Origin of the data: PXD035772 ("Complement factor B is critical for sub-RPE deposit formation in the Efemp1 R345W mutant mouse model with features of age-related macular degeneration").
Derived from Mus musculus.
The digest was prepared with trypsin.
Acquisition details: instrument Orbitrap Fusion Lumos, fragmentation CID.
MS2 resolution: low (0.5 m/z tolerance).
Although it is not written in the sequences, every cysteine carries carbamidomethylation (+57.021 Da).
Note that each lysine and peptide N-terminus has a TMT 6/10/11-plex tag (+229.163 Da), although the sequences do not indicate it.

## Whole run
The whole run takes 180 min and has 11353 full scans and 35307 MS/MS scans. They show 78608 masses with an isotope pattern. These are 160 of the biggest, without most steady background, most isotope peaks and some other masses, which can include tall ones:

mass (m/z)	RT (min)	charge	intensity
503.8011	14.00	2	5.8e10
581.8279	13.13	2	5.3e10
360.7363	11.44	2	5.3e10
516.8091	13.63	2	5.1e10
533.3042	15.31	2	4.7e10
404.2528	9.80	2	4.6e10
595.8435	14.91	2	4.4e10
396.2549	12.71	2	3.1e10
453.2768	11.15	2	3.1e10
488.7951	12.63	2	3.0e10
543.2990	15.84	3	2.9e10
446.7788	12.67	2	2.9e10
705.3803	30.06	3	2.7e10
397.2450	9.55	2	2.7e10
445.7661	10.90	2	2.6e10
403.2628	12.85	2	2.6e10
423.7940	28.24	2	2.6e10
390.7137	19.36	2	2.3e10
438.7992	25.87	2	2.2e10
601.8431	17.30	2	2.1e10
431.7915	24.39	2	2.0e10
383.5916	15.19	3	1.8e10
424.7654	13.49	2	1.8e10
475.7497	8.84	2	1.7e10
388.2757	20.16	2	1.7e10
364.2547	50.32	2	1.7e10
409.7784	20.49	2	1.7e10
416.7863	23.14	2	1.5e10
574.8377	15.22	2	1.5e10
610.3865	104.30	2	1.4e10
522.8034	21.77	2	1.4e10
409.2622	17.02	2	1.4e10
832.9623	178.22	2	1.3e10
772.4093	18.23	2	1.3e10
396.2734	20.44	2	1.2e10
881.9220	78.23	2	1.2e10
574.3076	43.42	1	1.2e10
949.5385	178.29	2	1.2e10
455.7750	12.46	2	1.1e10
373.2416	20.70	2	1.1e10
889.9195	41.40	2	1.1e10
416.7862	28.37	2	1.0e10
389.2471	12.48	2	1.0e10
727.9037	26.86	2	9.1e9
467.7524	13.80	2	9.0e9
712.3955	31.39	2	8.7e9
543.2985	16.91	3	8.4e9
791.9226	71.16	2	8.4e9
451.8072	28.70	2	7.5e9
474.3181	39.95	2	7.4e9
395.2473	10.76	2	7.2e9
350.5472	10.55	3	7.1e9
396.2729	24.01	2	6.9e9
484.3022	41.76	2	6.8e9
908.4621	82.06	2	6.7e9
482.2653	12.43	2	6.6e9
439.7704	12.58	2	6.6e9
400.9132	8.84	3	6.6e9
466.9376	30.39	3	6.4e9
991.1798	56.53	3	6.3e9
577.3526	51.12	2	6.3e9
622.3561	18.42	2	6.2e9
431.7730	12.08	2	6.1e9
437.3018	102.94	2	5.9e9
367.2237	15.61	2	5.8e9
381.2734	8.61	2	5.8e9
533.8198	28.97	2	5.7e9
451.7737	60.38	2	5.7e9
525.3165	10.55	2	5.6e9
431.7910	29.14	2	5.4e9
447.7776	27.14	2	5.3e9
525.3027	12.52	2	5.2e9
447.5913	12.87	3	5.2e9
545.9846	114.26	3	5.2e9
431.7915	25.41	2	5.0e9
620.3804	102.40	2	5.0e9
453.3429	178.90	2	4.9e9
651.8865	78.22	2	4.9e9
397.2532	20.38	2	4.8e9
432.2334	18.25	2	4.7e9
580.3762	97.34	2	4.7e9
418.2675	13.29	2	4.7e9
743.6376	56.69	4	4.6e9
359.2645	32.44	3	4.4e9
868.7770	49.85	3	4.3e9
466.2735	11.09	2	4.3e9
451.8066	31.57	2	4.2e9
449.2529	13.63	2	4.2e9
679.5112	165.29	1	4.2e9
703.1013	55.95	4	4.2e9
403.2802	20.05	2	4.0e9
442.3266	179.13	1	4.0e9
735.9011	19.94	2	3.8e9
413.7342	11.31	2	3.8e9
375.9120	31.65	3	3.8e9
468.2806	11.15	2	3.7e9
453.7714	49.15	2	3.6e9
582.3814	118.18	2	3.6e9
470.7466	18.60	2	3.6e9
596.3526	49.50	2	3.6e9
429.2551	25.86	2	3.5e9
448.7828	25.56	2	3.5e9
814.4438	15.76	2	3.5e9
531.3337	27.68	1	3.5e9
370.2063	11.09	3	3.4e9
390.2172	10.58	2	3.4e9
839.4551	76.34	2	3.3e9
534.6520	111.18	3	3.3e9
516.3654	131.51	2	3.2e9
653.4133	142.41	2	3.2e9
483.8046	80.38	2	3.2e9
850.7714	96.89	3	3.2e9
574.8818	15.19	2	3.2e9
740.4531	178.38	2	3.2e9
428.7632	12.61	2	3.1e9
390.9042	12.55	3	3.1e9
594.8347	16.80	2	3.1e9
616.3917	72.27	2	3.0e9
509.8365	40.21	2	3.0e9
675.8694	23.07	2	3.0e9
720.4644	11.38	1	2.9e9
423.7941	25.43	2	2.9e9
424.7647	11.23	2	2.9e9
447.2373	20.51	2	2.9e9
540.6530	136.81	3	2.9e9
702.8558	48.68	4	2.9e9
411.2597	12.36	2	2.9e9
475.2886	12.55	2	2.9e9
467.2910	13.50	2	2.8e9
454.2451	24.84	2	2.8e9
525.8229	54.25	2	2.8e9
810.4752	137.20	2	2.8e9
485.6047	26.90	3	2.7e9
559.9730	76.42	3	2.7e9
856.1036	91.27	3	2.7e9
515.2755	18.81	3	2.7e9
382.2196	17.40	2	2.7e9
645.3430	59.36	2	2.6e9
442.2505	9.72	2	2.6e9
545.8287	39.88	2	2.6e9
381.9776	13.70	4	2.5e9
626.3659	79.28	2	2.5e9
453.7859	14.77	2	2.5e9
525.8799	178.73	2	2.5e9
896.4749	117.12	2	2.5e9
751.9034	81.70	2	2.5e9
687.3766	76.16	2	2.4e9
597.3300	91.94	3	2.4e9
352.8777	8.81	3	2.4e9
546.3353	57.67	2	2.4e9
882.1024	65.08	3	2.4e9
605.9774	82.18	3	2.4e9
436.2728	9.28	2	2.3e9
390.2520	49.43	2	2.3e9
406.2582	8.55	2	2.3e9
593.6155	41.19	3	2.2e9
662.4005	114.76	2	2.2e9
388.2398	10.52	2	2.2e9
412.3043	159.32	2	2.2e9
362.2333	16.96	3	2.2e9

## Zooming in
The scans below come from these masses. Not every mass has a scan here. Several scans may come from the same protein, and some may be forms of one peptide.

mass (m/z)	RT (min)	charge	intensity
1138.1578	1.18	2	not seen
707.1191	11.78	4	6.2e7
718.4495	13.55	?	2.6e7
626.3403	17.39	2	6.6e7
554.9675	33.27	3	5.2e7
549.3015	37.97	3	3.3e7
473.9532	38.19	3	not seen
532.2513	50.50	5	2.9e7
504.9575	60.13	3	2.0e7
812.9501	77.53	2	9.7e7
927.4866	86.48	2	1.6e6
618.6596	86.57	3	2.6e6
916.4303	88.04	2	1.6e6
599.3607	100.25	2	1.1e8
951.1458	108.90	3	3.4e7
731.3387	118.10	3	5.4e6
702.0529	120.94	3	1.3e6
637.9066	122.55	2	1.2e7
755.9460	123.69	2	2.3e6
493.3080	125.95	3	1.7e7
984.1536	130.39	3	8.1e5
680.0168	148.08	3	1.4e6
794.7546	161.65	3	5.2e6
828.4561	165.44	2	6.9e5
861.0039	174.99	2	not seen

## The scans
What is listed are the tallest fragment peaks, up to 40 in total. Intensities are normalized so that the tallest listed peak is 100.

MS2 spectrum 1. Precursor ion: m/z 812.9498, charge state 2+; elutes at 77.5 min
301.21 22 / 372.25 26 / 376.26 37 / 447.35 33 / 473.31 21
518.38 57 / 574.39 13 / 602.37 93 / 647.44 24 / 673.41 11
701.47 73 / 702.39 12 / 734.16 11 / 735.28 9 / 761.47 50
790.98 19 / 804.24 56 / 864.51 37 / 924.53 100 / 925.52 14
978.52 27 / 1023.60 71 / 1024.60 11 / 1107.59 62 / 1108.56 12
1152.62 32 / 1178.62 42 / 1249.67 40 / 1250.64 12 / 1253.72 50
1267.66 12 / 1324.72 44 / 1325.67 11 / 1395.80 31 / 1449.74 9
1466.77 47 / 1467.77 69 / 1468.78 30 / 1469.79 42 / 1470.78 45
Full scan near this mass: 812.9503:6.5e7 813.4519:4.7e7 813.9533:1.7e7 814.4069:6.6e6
Candidate: AATEVYNEAAK, 99%
From: BBSome complex member BBS4 (Bbs4, Q8C1Z7)
Identified fragments: y6 924.53; b4 602.37; b5 701.47; y7 1023.60; b8 1107.59; y3 518.38; prec-H2O++ 804.24; y9 1253.72; y5 761.47; y10 1324.72; b9 1178.62; b10 1249.67; b6 864.51; y1 376.26; y2 447.35; y8 1152.62; b7 978.52; b2 372.25; y4 647.44; b1 301.21; b3 473.31; y6 M+1 925.52; a4 574.39; b5 M+1 702.39; b8 M+1 1108.56; b10 M+1 1250.64; y7 M+1 1024.60; a5 673.41; y10 M+1 1325.67

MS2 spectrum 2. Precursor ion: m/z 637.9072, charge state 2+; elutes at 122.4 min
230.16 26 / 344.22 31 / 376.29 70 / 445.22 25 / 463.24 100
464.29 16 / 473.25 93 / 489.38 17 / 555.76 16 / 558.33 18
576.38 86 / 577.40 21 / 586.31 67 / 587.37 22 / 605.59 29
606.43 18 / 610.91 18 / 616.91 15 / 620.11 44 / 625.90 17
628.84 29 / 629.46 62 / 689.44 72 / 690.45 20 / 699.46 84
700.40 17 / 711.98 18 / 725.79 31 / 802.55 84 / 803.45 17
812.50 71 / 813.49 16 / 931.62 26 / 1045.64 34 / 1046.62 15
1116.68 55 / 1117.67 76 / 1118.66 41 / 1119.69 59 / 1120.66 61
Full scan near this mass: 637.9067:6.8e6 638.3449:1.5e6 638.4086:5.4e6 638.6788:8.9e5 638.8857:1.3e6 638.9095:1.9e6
Candidate: NELLLSK, 99%
From: Coiled-coil domain-containing protein 93 (Ccdc93, Q7TQK5)
Identified fragments: y2 463.24; b2 473.25; y3 576.38; y5 802.55; b4 699.46; y4 689.44; b5 812.50; y1 376.29; b3 586.31; b1 344.22; prec-H2O++ 628.84; y6 931.62; a2 445.22; b3 M+1 587.37; y3 M+1 577.40; y4 M+1 690.45; a3 558.33; b4 M+1 700.40; y5 M+1 803.45; b5 M+1 813.49; y2 M+1 464.29

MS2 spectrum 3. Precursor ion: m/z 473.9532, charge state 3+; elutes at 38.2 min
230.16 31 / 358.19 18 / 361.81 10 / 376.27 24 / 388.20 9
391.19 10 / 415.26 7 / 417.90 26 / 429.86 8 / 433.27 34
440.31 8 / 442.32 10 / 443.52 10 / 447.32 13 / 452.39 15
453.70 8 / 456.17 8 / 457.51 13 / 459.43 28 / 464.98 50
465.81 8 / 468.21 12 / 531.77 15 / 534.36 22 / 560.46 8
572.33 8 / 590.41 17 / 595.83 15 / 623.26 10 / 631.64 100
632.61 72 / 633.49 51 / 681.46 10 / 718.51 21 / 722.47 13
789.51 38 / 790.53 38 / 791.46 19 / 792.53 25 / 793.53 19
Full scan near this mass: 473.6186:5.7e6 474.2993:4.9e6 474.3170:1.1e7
Candidate: ARPGQFTGK, 99%
From: Retinal guanylyl cyclase 1 (Gucy2e, P52785)
Identified fragments: y2 433.27; y1 376.27; y3 534.36; y1-H2O 358.19; prec-H2O+++ 468.21; y4 681.46; b2-NH3 440.31; y8++ 560.46; y2-H2O 415.26

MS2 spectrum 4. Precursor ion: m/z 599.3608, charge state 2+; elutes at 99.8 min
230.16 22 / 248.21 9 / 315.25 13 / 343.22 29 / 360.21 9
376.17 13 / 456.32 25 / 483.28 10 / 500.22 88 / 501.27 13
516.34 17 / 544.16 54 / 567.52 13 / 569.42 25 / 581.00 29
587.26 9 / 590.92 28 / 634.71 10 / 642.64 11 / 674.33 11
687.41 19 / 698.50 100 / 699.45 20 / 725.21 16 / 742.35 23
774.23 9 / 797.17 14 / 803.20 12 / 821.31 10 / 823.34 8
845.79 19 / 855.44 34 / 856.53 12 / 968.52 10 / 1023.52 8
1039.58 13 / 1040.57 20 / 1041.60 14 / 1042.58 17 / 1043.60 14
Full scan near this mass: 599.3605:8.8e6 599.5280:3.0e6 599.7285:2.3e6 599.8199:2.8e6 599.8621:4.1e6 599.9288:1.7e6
Candidate: LILEPNNR, 98%
From: Plasminogen (Plg, P20918)
Identified fragments: b4 698.50; y4 500.22; y7 855.44; b1 343.22; b3 569.42; b2 456.32; y6 742.35; b4 M+1 699.45; a1 315.25; y4 M+1 501.27; y7 M+1 856.53; b7 1023.52

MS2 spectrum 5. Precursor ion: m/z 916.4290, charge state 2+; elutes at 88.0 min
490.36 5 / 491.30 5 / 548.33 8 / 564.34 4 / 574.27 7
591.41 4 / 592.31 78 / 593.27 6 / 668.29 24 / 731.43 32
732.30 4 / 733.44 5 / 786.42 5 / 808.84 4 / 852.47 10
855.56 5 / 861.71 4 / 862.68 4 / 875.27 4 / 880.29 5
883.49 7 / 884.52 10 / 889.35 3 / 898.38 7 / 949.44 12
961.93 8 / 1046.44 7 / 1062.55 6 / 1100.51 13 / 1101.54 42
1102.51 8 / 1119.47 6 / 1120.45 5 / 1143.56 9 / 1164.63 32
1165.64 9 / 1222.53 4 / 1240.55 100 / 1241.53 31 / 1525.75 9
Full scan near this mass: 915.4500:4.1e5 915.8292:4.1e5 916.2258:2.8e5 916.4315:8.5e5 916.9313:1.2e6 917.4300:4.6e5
Candidate: CTTPPPPPSPTYQC, 99%
From: Plasminogen (Plg, P20918)
Identified fragments: y11 1240.55; b3 592.31; b9 1164.63; y11 M+1 1241.53; y5 668.29; y8 949.44; y7 852.47; y10 1143.56; b12 1525.75; b9 M+1 1165.64; y9 1046.44; b6 883.49; b3-H2O 574.27; b3 M+1 593.27; b2 491.30; b5 786.42; a6 855.56; y11-H2O 1222.53; a3 564.34

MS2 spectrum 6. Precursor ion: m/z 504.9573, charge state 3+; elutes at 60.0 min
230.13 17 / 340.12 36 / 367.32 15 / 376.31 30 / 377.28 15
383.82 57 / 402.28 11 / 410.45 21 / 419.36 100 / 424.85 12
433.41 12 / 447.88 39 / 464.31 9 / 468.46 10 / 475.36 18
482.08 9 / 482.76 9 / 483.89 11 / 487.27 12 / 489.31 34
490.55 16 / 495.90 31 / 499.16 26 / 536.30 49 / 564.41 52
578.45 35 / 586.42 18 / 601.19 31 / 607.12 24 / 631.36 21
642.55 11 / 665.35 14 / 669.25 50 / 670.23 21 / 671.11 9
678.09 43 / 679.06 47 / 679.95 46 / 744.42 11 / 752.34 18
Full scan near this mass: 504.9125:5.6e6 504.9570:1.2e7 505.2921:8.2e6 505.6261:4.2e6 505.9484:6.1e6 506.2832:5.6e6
Candidate: RVYLSECK, 99%
From: Plasminogen (Plg, P20918)
Identified fragments: y7++ 564.41; y2 536.30; b6++ 489.31; y1 376.31; prec-H2O+++ 499.16; b3-NH3 631.36; y4 752.34; y3 665.35; y5++ 433.41

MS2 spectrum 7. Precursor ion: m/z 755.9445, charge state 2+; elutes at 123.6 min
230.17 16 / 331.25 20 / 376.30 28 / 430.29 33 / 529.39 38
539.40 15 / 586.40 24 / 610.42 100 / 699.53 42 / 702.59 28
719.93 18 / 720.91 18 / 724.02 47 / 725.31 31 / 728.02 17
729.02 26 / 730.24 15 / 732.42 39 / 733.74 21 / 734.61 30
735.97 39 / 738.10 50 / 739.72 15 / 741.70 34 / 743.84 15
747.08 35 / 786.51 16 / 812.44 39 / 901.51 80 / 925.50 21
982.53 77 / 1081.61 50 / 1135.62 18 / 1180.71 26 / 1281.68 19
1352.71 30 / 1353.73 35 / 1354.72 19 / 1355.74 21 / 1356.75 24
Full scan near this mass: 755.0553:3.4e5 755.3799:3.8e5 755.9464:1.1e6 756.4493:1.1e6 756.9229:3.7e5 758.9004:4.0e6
Candidate: TVVGLSDAYK, 99%
From: Coiled-coil domain-containing protein 93 (Ccdc93, Q7TQK5)
Identified fragments: y3 610.42; b7 901.51; y7 982.53; y8 1081.61; b5 699.53; y5 812.44; b3 529.39; prec-H2O++ 747.08; b2 430.29; y4 725.31; y1 376.30; y9 1180.71; b4 586.40; y6 925.50; b1 331.25; b9 1135.62; b6 786.51; y2 539.40

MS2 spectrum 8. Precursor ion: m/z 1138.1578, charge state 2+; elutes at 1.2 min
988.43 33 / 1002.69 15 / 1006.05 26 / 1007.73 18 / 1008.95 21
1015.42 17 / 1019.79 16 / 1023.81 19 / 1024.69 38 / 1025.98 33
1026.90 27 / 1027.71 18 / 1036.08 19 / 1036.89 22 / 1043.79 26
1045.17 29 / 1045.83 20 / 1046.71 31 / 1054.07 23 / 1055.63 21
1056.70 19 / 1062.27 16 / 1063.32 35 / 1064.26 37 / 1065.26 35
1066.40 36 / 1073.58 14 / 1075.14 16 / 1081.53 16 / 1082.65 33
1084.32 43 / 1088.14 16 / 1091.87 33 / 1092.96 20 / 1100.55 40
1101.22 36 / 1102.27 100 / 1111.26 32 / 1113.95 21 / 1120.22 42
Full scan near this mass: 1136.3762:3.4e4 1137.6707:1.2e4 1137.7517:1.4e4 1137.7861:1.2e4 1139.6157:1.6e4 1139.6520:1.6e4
Candidate: unknown

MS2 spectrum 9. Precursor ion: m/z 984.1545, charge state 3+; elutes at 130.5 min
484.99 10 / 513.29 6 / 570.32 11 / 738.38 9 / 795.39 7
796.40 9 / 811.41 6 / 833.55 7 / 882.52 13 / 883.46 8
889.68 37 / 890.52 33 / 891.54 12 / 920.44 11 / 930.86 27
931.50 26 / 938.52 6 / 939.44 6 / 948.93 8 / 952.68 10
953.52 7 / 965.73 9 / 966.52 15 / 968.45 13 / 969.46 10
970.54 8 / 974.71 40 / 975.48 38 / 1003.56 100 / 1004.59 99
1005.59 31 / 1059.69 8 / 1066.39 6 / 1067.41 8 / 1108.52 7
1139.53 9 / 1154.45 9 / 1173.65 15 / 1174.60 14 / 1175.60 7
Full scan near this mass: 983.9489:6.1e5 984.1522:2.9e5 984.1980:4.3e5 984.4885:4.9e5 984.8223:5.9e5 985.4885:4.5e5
Candidate: unidentified

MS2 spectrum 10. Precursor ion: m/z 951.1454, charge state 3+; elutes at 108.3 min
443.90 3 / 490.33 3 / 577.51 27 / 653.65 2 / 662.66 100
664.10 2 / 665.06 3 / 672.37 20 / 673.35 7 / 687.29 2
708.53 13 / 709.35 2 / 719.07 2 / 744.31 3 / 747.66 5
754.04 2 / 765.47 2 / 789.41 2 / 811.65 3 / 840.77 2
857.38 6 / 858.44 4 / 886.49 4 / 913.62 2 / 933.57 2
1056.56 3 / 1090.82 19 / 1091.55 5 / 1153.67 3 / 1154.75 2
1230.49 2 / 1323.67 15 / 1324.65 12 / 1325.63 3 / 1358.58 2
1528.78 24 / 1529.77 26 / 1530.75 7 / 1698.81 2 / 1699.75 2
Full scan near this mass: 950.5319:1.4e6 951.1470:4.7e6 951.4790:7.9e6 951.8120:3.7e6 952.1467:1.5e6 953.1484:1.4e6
Candidate: GEQGAP[Oxidation]GPSGFQGLP[Oxidation]GPP[Oxidation]GPP[Oxidation]GEGGK, 35%
From: Collagen alpha-1(II) chain (Col2a1, P28481), if the peptide is right
Identified fragments: y12++ 662.66; y10++ 577.51; b14 M+1 1529.77; b14 1528.78; b5 672.37; y21++ 1090.82; y12 1323.67; b13++ 708.53; y12 M+1 1324.65; b5 M+1 673.35; y14++ 747.66; y7 886.49; y9 1056.56; y10 1153.67; y3 490.33; y7++ 443.90; y15++ 811.65; b16 M+1 1699.75; b12 1358.58; y17++ 913.62; y6 789.41; b16 1698.81; b11 1230.49

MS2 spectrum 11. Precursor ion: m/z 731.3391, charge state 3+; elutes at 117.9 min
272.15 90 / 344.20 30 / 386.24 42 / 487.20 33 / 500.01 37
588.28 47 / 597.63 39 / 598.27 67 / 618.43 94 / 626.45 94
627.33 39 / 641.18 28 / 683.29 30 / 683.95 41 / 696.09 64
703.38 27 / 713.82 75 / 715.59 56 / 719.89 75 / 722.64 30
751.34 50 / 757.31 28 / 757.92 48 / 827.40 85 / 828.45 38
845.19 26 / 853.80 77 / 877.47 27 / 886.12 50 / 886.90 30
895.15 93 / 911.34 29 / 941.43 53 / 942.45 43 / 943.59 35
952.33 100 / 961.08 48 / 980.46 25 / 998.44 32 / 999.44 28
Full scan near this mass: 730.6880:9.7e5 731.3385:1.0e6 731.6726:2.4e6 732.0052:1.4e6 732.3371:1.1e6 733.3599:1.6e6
Candidate: NPDGDVNGPWCYTTNPR, 99%
From: Plasminogen (Plg, P20918)
Identified fragments: y10++ 626.45; y2 272.15; b6 827.40; b13++ 853.80; b7 941.43; y6 751.34; b15++ 961.08; y5 588.28; y3 386.24; y9++ 597.63; b6 M+1 828.45; b8++ 500.01; y4 487.20; b8 998.44; y11++ 683.29; b1 344.20; y7 911.34; b10++ 641.18; b8-H2O 980.46

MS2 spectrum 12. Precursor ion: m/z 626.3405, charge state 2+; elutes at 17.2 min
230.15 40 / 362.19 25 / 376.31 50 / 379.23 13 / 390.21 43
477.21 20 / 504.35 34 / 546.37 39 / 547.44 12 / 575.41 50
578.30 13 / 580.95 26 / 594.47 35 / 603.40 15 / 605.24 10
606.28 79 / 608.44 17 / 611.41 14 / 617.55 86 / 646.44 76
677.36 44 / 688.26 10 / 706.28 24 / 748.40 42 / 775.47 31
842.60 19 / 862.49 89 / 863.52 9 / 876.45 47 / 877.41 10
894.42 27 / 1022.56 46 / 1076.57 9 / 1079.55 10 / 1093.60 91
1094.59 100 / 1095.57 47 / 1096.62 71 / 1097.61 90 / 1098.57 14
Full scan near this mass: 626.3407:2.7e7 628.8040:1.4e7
Candidate: CSEAAQK, 99%
From: Heme oxygenase 2 (Hmox2, O70252) (or a close relative)
Identified fragments: y6 862.49; prec-H2O++ 617.55; b3 606.28; y4 646.44; y3 575.41; y1 376.31; b6 876.45; b4 677.36; b1 390.21; b5 748.40; y2 504.35; y5 775.47; a1 362.19; b2 477.21; a3 578.30; y5-H2O++ 379.23; b6 M+1 877.41; y6 M+1 863.52

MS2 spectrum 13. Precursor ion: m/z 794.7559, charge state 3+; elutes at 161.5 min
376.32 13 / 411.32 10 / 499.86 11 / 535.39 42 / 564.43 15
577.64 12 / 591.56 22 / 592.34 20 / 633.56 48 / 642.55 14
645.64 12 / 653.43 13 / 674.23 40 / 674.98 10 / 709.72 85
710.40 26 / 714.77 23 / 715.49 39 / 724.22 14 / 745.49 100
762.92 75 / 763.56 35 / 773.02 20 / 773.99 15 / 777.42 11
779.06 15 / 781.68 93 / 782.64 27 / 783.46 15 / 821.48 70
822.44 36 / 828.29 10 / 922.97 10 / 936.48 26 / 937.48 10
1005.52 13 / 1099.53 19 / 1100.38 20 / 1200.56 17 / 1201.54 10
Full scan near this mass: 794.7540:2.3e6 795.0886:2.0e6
Candidate: AFEHLGNALTYDPANYK, 99%
From: BBSome complex member BBS4 (Bbs4, Q8C1Z7)
Identified fragments: b12++ 781.68; y5 821.48; b10-H2O++ 633.56; b8++ 535.39; y5 M+1 822.44; y6 936.48; y7 1099.53; y8 1200.56; b10++ 642.55; b11++ or y4 724.22; y1 376.32; y3 653.43; b7++ 499.86; y6 M+1 937.48; y8 M+1 1201.54; y5++ 411.32

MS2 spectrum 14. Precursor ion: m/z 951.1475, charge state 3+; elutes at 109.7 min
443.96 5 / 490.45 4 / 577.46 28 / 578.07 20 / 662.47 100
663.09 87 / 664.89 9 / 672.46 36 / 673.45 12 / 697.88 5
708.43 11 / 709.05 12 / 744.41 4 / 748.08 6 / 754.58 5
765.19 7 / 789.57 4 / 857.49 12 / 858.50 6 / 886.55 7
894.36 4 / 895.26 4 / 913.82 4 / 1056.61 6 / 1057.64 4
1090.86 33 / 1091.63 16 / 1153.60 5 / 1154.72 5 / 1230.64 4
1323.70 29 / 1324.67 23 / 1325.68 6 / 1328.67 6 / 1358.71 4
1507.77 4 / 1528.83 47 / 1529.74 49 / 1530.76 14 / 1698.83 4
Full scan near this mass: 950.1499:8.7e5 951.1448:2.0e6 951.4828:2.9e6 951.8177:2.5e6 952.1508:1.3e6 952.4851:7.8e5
Candidate: GEQGAP[Oxidation]GPSGFQGLP[Oxidation]GPP[Oxidation]GPP[Oxidation]GEGGK, 35%
From: Collagen alpha-1(II) chain (Col2a1, P28481), if the peptide is right
Identified fragments: y12++ 662.47; b14 M+1 1529.74; b14 1528.83; b5 672.46; y21++ 1090.86; y12 1323.70; y10++ 577.46; y12 M+1 1324.67; b5 M+1 673.45; b13++ 708.43; b14++ 765.19; y7 886.55; y9 1056.61; y7++ 443.96; y23++ 1154.72; y10 1153.60; y3 490.45; y6 789.57; b11 1230.64; b16 1698.83; y17++ 913.82; b12 1358.71; y9 M+1 1057.64

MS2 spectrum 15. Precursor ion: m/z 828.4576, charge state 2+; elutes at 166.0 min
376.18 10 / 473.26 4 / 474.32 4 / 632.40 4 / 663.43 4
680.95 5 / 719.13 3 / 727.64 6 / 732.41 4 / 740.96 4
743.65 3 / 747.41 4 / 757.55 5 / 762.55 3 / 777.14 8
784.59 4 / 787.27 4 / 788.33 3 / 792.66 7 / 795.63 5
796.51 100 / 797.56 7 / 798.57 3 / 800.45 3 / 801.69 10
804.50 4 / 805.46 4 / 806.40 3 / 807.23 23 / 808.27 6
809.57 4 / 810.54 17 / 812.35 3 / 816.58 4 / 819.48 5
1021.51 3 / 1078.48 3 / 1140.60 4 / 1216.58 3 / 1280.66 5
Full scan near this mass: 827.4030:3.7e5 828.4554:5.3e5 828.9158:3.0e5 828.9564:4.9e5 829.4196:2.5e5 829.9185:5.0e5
Candidate: EQFLM[Oxidation]AISDK, 90%
From: Golgb1 protein (Golgb1, B2RWW2)
Identified fragments: y1 376.18; prec-H2O++ 819.48; b4 747.41; y2-NH3 474.32; y2-H2O 473.26; y5 762.55; b7 1078.48

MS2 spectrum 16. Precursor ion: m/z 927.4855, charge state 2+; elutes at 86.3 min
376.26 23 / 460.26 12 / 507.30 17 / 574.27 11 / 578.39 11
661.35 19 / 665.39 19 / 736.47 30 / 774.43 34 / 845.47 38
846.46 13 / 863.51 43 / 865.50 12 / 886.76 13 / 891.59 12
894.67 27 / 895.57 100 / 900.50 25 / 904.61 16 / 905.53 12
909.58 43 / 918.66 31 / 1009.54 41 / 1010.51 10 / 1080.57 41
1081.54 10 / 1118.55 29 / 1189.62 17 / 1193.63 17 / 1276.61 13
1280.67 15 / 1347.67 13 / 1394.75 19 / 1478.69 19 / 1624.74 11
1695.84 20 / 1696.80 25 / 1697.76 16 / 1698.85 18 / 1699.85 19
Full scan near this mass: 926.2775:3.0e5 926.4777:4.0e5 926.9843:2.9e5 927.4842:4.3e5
Candidate: TENSLASGEASAMK, 99%
From: Spliceosome associated factor 3, U4/U6 recycling protein (Sart3, Q9JLI8)
Identified fragments: y9 1080.57; y8 1009.54; b6 845.47; b5 774.43; prec-H2O++ 918.66; y5 736.47; b9 1118.55; y1 376.26; y12 1394.75; b4 661.35; b13 1478.69; y4 665.39; y2 507.30; b10 1189.62; y10 1193.63; y11 1280.67; b12 1347.67; b6 M+1 846.46; b11 1276.61; y6 865.50; b2 460.26; b3 574.27; y3 578.39; y9 M+1 1081.54; y8 M+1 1010.51

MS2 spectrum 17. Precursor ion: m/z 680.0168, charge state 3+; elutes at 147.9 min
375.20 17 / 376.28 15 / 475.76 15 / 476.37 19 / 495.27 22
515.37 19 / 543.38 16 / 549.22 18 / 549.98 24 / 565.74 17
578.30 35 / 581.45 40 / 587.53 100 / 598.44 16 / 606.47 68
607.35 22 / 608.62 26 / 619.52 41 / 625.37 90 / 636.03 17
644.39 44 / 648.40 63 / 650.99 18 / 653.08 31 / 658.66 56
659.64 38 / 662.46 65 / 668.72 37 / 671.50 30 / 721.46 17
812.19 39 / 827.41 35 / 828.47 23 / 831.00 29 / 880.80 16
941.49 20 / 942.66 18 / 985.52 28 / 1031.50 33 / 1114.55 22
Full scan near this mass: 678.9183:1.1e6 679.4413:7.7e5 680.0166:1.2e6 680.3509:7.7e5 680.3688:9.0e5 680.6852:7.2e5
Candidate: QHILNDM[Oxidation]NPSNLHLF, 99%
From: Protein NDRG1 (Ndrg1, Q62433)
Identified fragments: b13+++ 587.53; y5-H2O or b14+++ 625.37; b8++ 606.47; b12++ 812.19; y7 827.41; y7 M+1 828.47; b2 495.27; y8 941.49; b7++ 549.22; b4 721.46; b13++ 880.80; b6++ 475.76

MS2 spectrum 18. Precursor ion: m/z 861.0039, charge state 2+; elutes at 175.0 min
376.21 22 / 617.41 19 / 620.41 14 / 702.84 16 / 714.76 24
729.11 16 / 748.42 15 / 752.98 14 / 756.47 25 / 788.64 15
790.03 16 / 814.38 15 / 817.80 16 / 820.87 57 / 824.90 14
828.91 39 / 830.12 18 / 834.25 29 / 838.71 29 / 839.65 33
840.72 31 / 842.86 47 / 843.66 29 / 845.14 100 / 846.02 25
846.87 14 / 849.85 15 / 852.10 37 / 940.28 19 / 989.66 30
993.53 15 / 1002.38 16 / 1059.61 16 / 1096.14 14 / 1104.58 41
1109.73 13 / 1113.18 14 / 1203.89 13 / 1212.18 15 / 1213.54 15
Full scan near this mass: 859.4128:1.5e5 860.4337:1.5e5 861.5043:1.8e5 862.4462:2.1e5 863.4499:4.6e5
Candidate: NYLQQLDQLK, 95%
From: Golgb1 protein (Golgb1, B2RWW2)
Identified fragments: b7 1104.58; prec-H2O++ 852.10; b6 989.66; y1 376.21; y3 617.41; b4 748.42; b3 620.41

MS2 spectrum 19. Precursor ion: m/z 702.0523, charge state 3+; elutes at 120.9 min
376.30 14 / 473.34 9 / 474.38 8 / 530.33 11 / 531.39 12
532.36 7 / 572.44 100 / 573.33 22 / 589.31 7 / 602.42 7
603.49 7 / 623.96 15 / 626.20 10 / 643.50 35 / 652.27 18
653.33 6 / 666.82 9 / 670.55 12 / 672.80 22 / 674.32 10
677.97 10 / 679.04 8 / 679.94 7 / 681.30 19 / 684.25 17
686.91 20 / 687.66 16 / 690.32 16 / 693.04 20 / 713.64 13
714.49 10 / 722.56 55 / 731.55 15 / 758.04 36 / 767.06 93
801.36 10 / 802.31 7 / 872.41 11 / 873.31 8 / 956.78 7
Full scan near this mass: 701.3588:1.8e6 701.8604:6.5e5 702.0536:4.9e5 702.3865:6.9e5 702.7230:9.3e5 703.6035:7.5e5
Candidate: LVTGTMDAGNGGSAAPVK, 90%
From: Golgb1 protein (Golgb1, B2RWW2)
Identified fragments: y3 572.44; b15++ 767.06; b14-H2O++ 722.56; b15-H2O++ 758.04; y4 643.50; y3 M+1 573.33; b13-H2O++ 686.91; b12++ 652.27; b11++ 623.96; b14++ 731.55; y1 376.30; y6 801.36

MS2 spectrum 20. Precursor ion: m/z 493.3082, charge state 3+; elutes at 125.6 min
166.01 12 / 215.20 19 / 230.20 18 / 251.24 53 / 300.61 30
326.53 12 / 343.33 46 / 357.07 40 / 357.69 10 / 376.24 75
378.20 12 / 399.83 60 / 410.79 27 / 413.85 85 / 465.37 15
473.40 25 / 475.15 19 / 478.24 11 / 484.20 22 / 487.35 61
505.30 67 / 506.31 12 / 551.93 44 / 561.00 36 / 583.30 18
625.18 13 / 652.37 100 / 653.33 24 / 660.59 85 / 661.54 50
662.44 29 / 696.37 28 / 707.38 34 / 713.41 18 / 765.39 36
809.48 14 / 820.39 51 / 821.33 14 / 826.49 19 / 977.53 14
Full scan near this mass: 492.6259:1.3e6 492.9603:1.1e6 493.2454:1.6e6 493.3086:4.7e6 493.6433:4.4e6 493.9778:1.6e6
Candidate: RDVILFEK, 99%
From: Plasminogen (Plg, P20918)
Identified fragments: y3 652.37; b5++ 413.85; y1 376.24; y2 505.30; b2++ 251.24; b7++ 551.93; b4++ 357.07; y4 765.39; b3++ 300.61; b4-NH3 696.37; y3 M+1 653.33; b2-NH3 484.20; b5 826.49; b3-NH3 583.30; b4 713.41; y6 977.53; b5-NH3 809.48; y2 M+1 506.31; b6-H2O++ 478.24

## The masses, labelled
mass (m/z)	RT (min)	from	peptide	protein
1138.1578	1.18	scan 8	unassigned	-
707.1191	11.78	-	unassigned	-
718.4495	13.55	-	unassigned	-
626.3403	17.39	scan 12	CSEAAQK	Hmox2 (or a close relative)
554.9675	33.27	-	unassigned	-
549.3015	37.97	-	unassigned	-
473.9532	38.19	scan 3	ARPGQFTGK	Gucy2e
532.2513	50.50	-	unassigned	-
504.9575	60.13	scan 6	RVYLSECK	Plg
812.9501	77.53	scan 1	AATEVYNEAAK	Bbs4
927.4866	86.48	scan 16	TENSLASGEASAMK	Sart3
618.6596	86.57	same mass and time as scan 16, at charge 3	TENSLASGEASAMK	Sart3
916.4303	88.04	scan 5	CTTPPPPPSPTYQC	Plg
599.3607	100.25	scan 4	LILEPNNR	Plg
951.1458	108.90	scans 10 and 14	GEQGAP[Oxidation]GPSGFQGLP[Oxidation]GPP[Oxidation]GPP[Oxidation]GEGGK (only a guess)	Col2a1, if the peptide is right
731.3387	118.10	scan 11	NPDGDVNGPWCYTTNPR	Plg
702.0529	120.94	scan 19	LVTGTMDAGNGGSAAPVK	Golgb1
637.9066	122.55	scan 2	NELLLSK	Ccdc93
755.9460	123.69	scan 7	TVVGLSDAYK	Ccdc93
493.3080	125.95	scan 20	RDVILFEK	Plg
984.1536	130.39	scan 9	unassigned	-
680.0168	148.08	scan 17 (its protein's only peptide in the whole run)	QHILNDM[Oxidation]NPSNLHLF	Ndrg1 (rests on one peptide)
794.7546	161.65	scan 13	AFEHLGNALTYDPANYK	Bbs4
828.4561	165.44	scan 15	EQFLM[Oxidation]AISDK	Golgb1
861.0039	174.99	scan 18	NYLQQLDQLK	Golgb1

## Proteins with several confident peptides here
- Scans 1 and 13: 2 peptides of BBSome complex member BBS4 (Bbs4, Q8C1Z7). These scans cover residues 119-129 and 221-237 of its 520 residues.
- Scans 2 and 7: 2 peptides of Coiled-coil domain-containing protein 93 (Ccdc93, Q7TQK5). These scans cover residues 168-177 and 617-623 of its 629 residues.
- Scans 4, 5, 6, 11 and 20: 5 peptides of Plasminogen (Plg, P20918). These scans cover residues 89-104, 262-275, 533-549 and 659-666 of its 812 residues.
- Scans 15, 18 and 19: 3 peptides of Golgb1 protein (Golgb1, B2RWW2). These scans cover residues 1119-1136, 1825-1834 and 2948-2957 of its 3238 residues.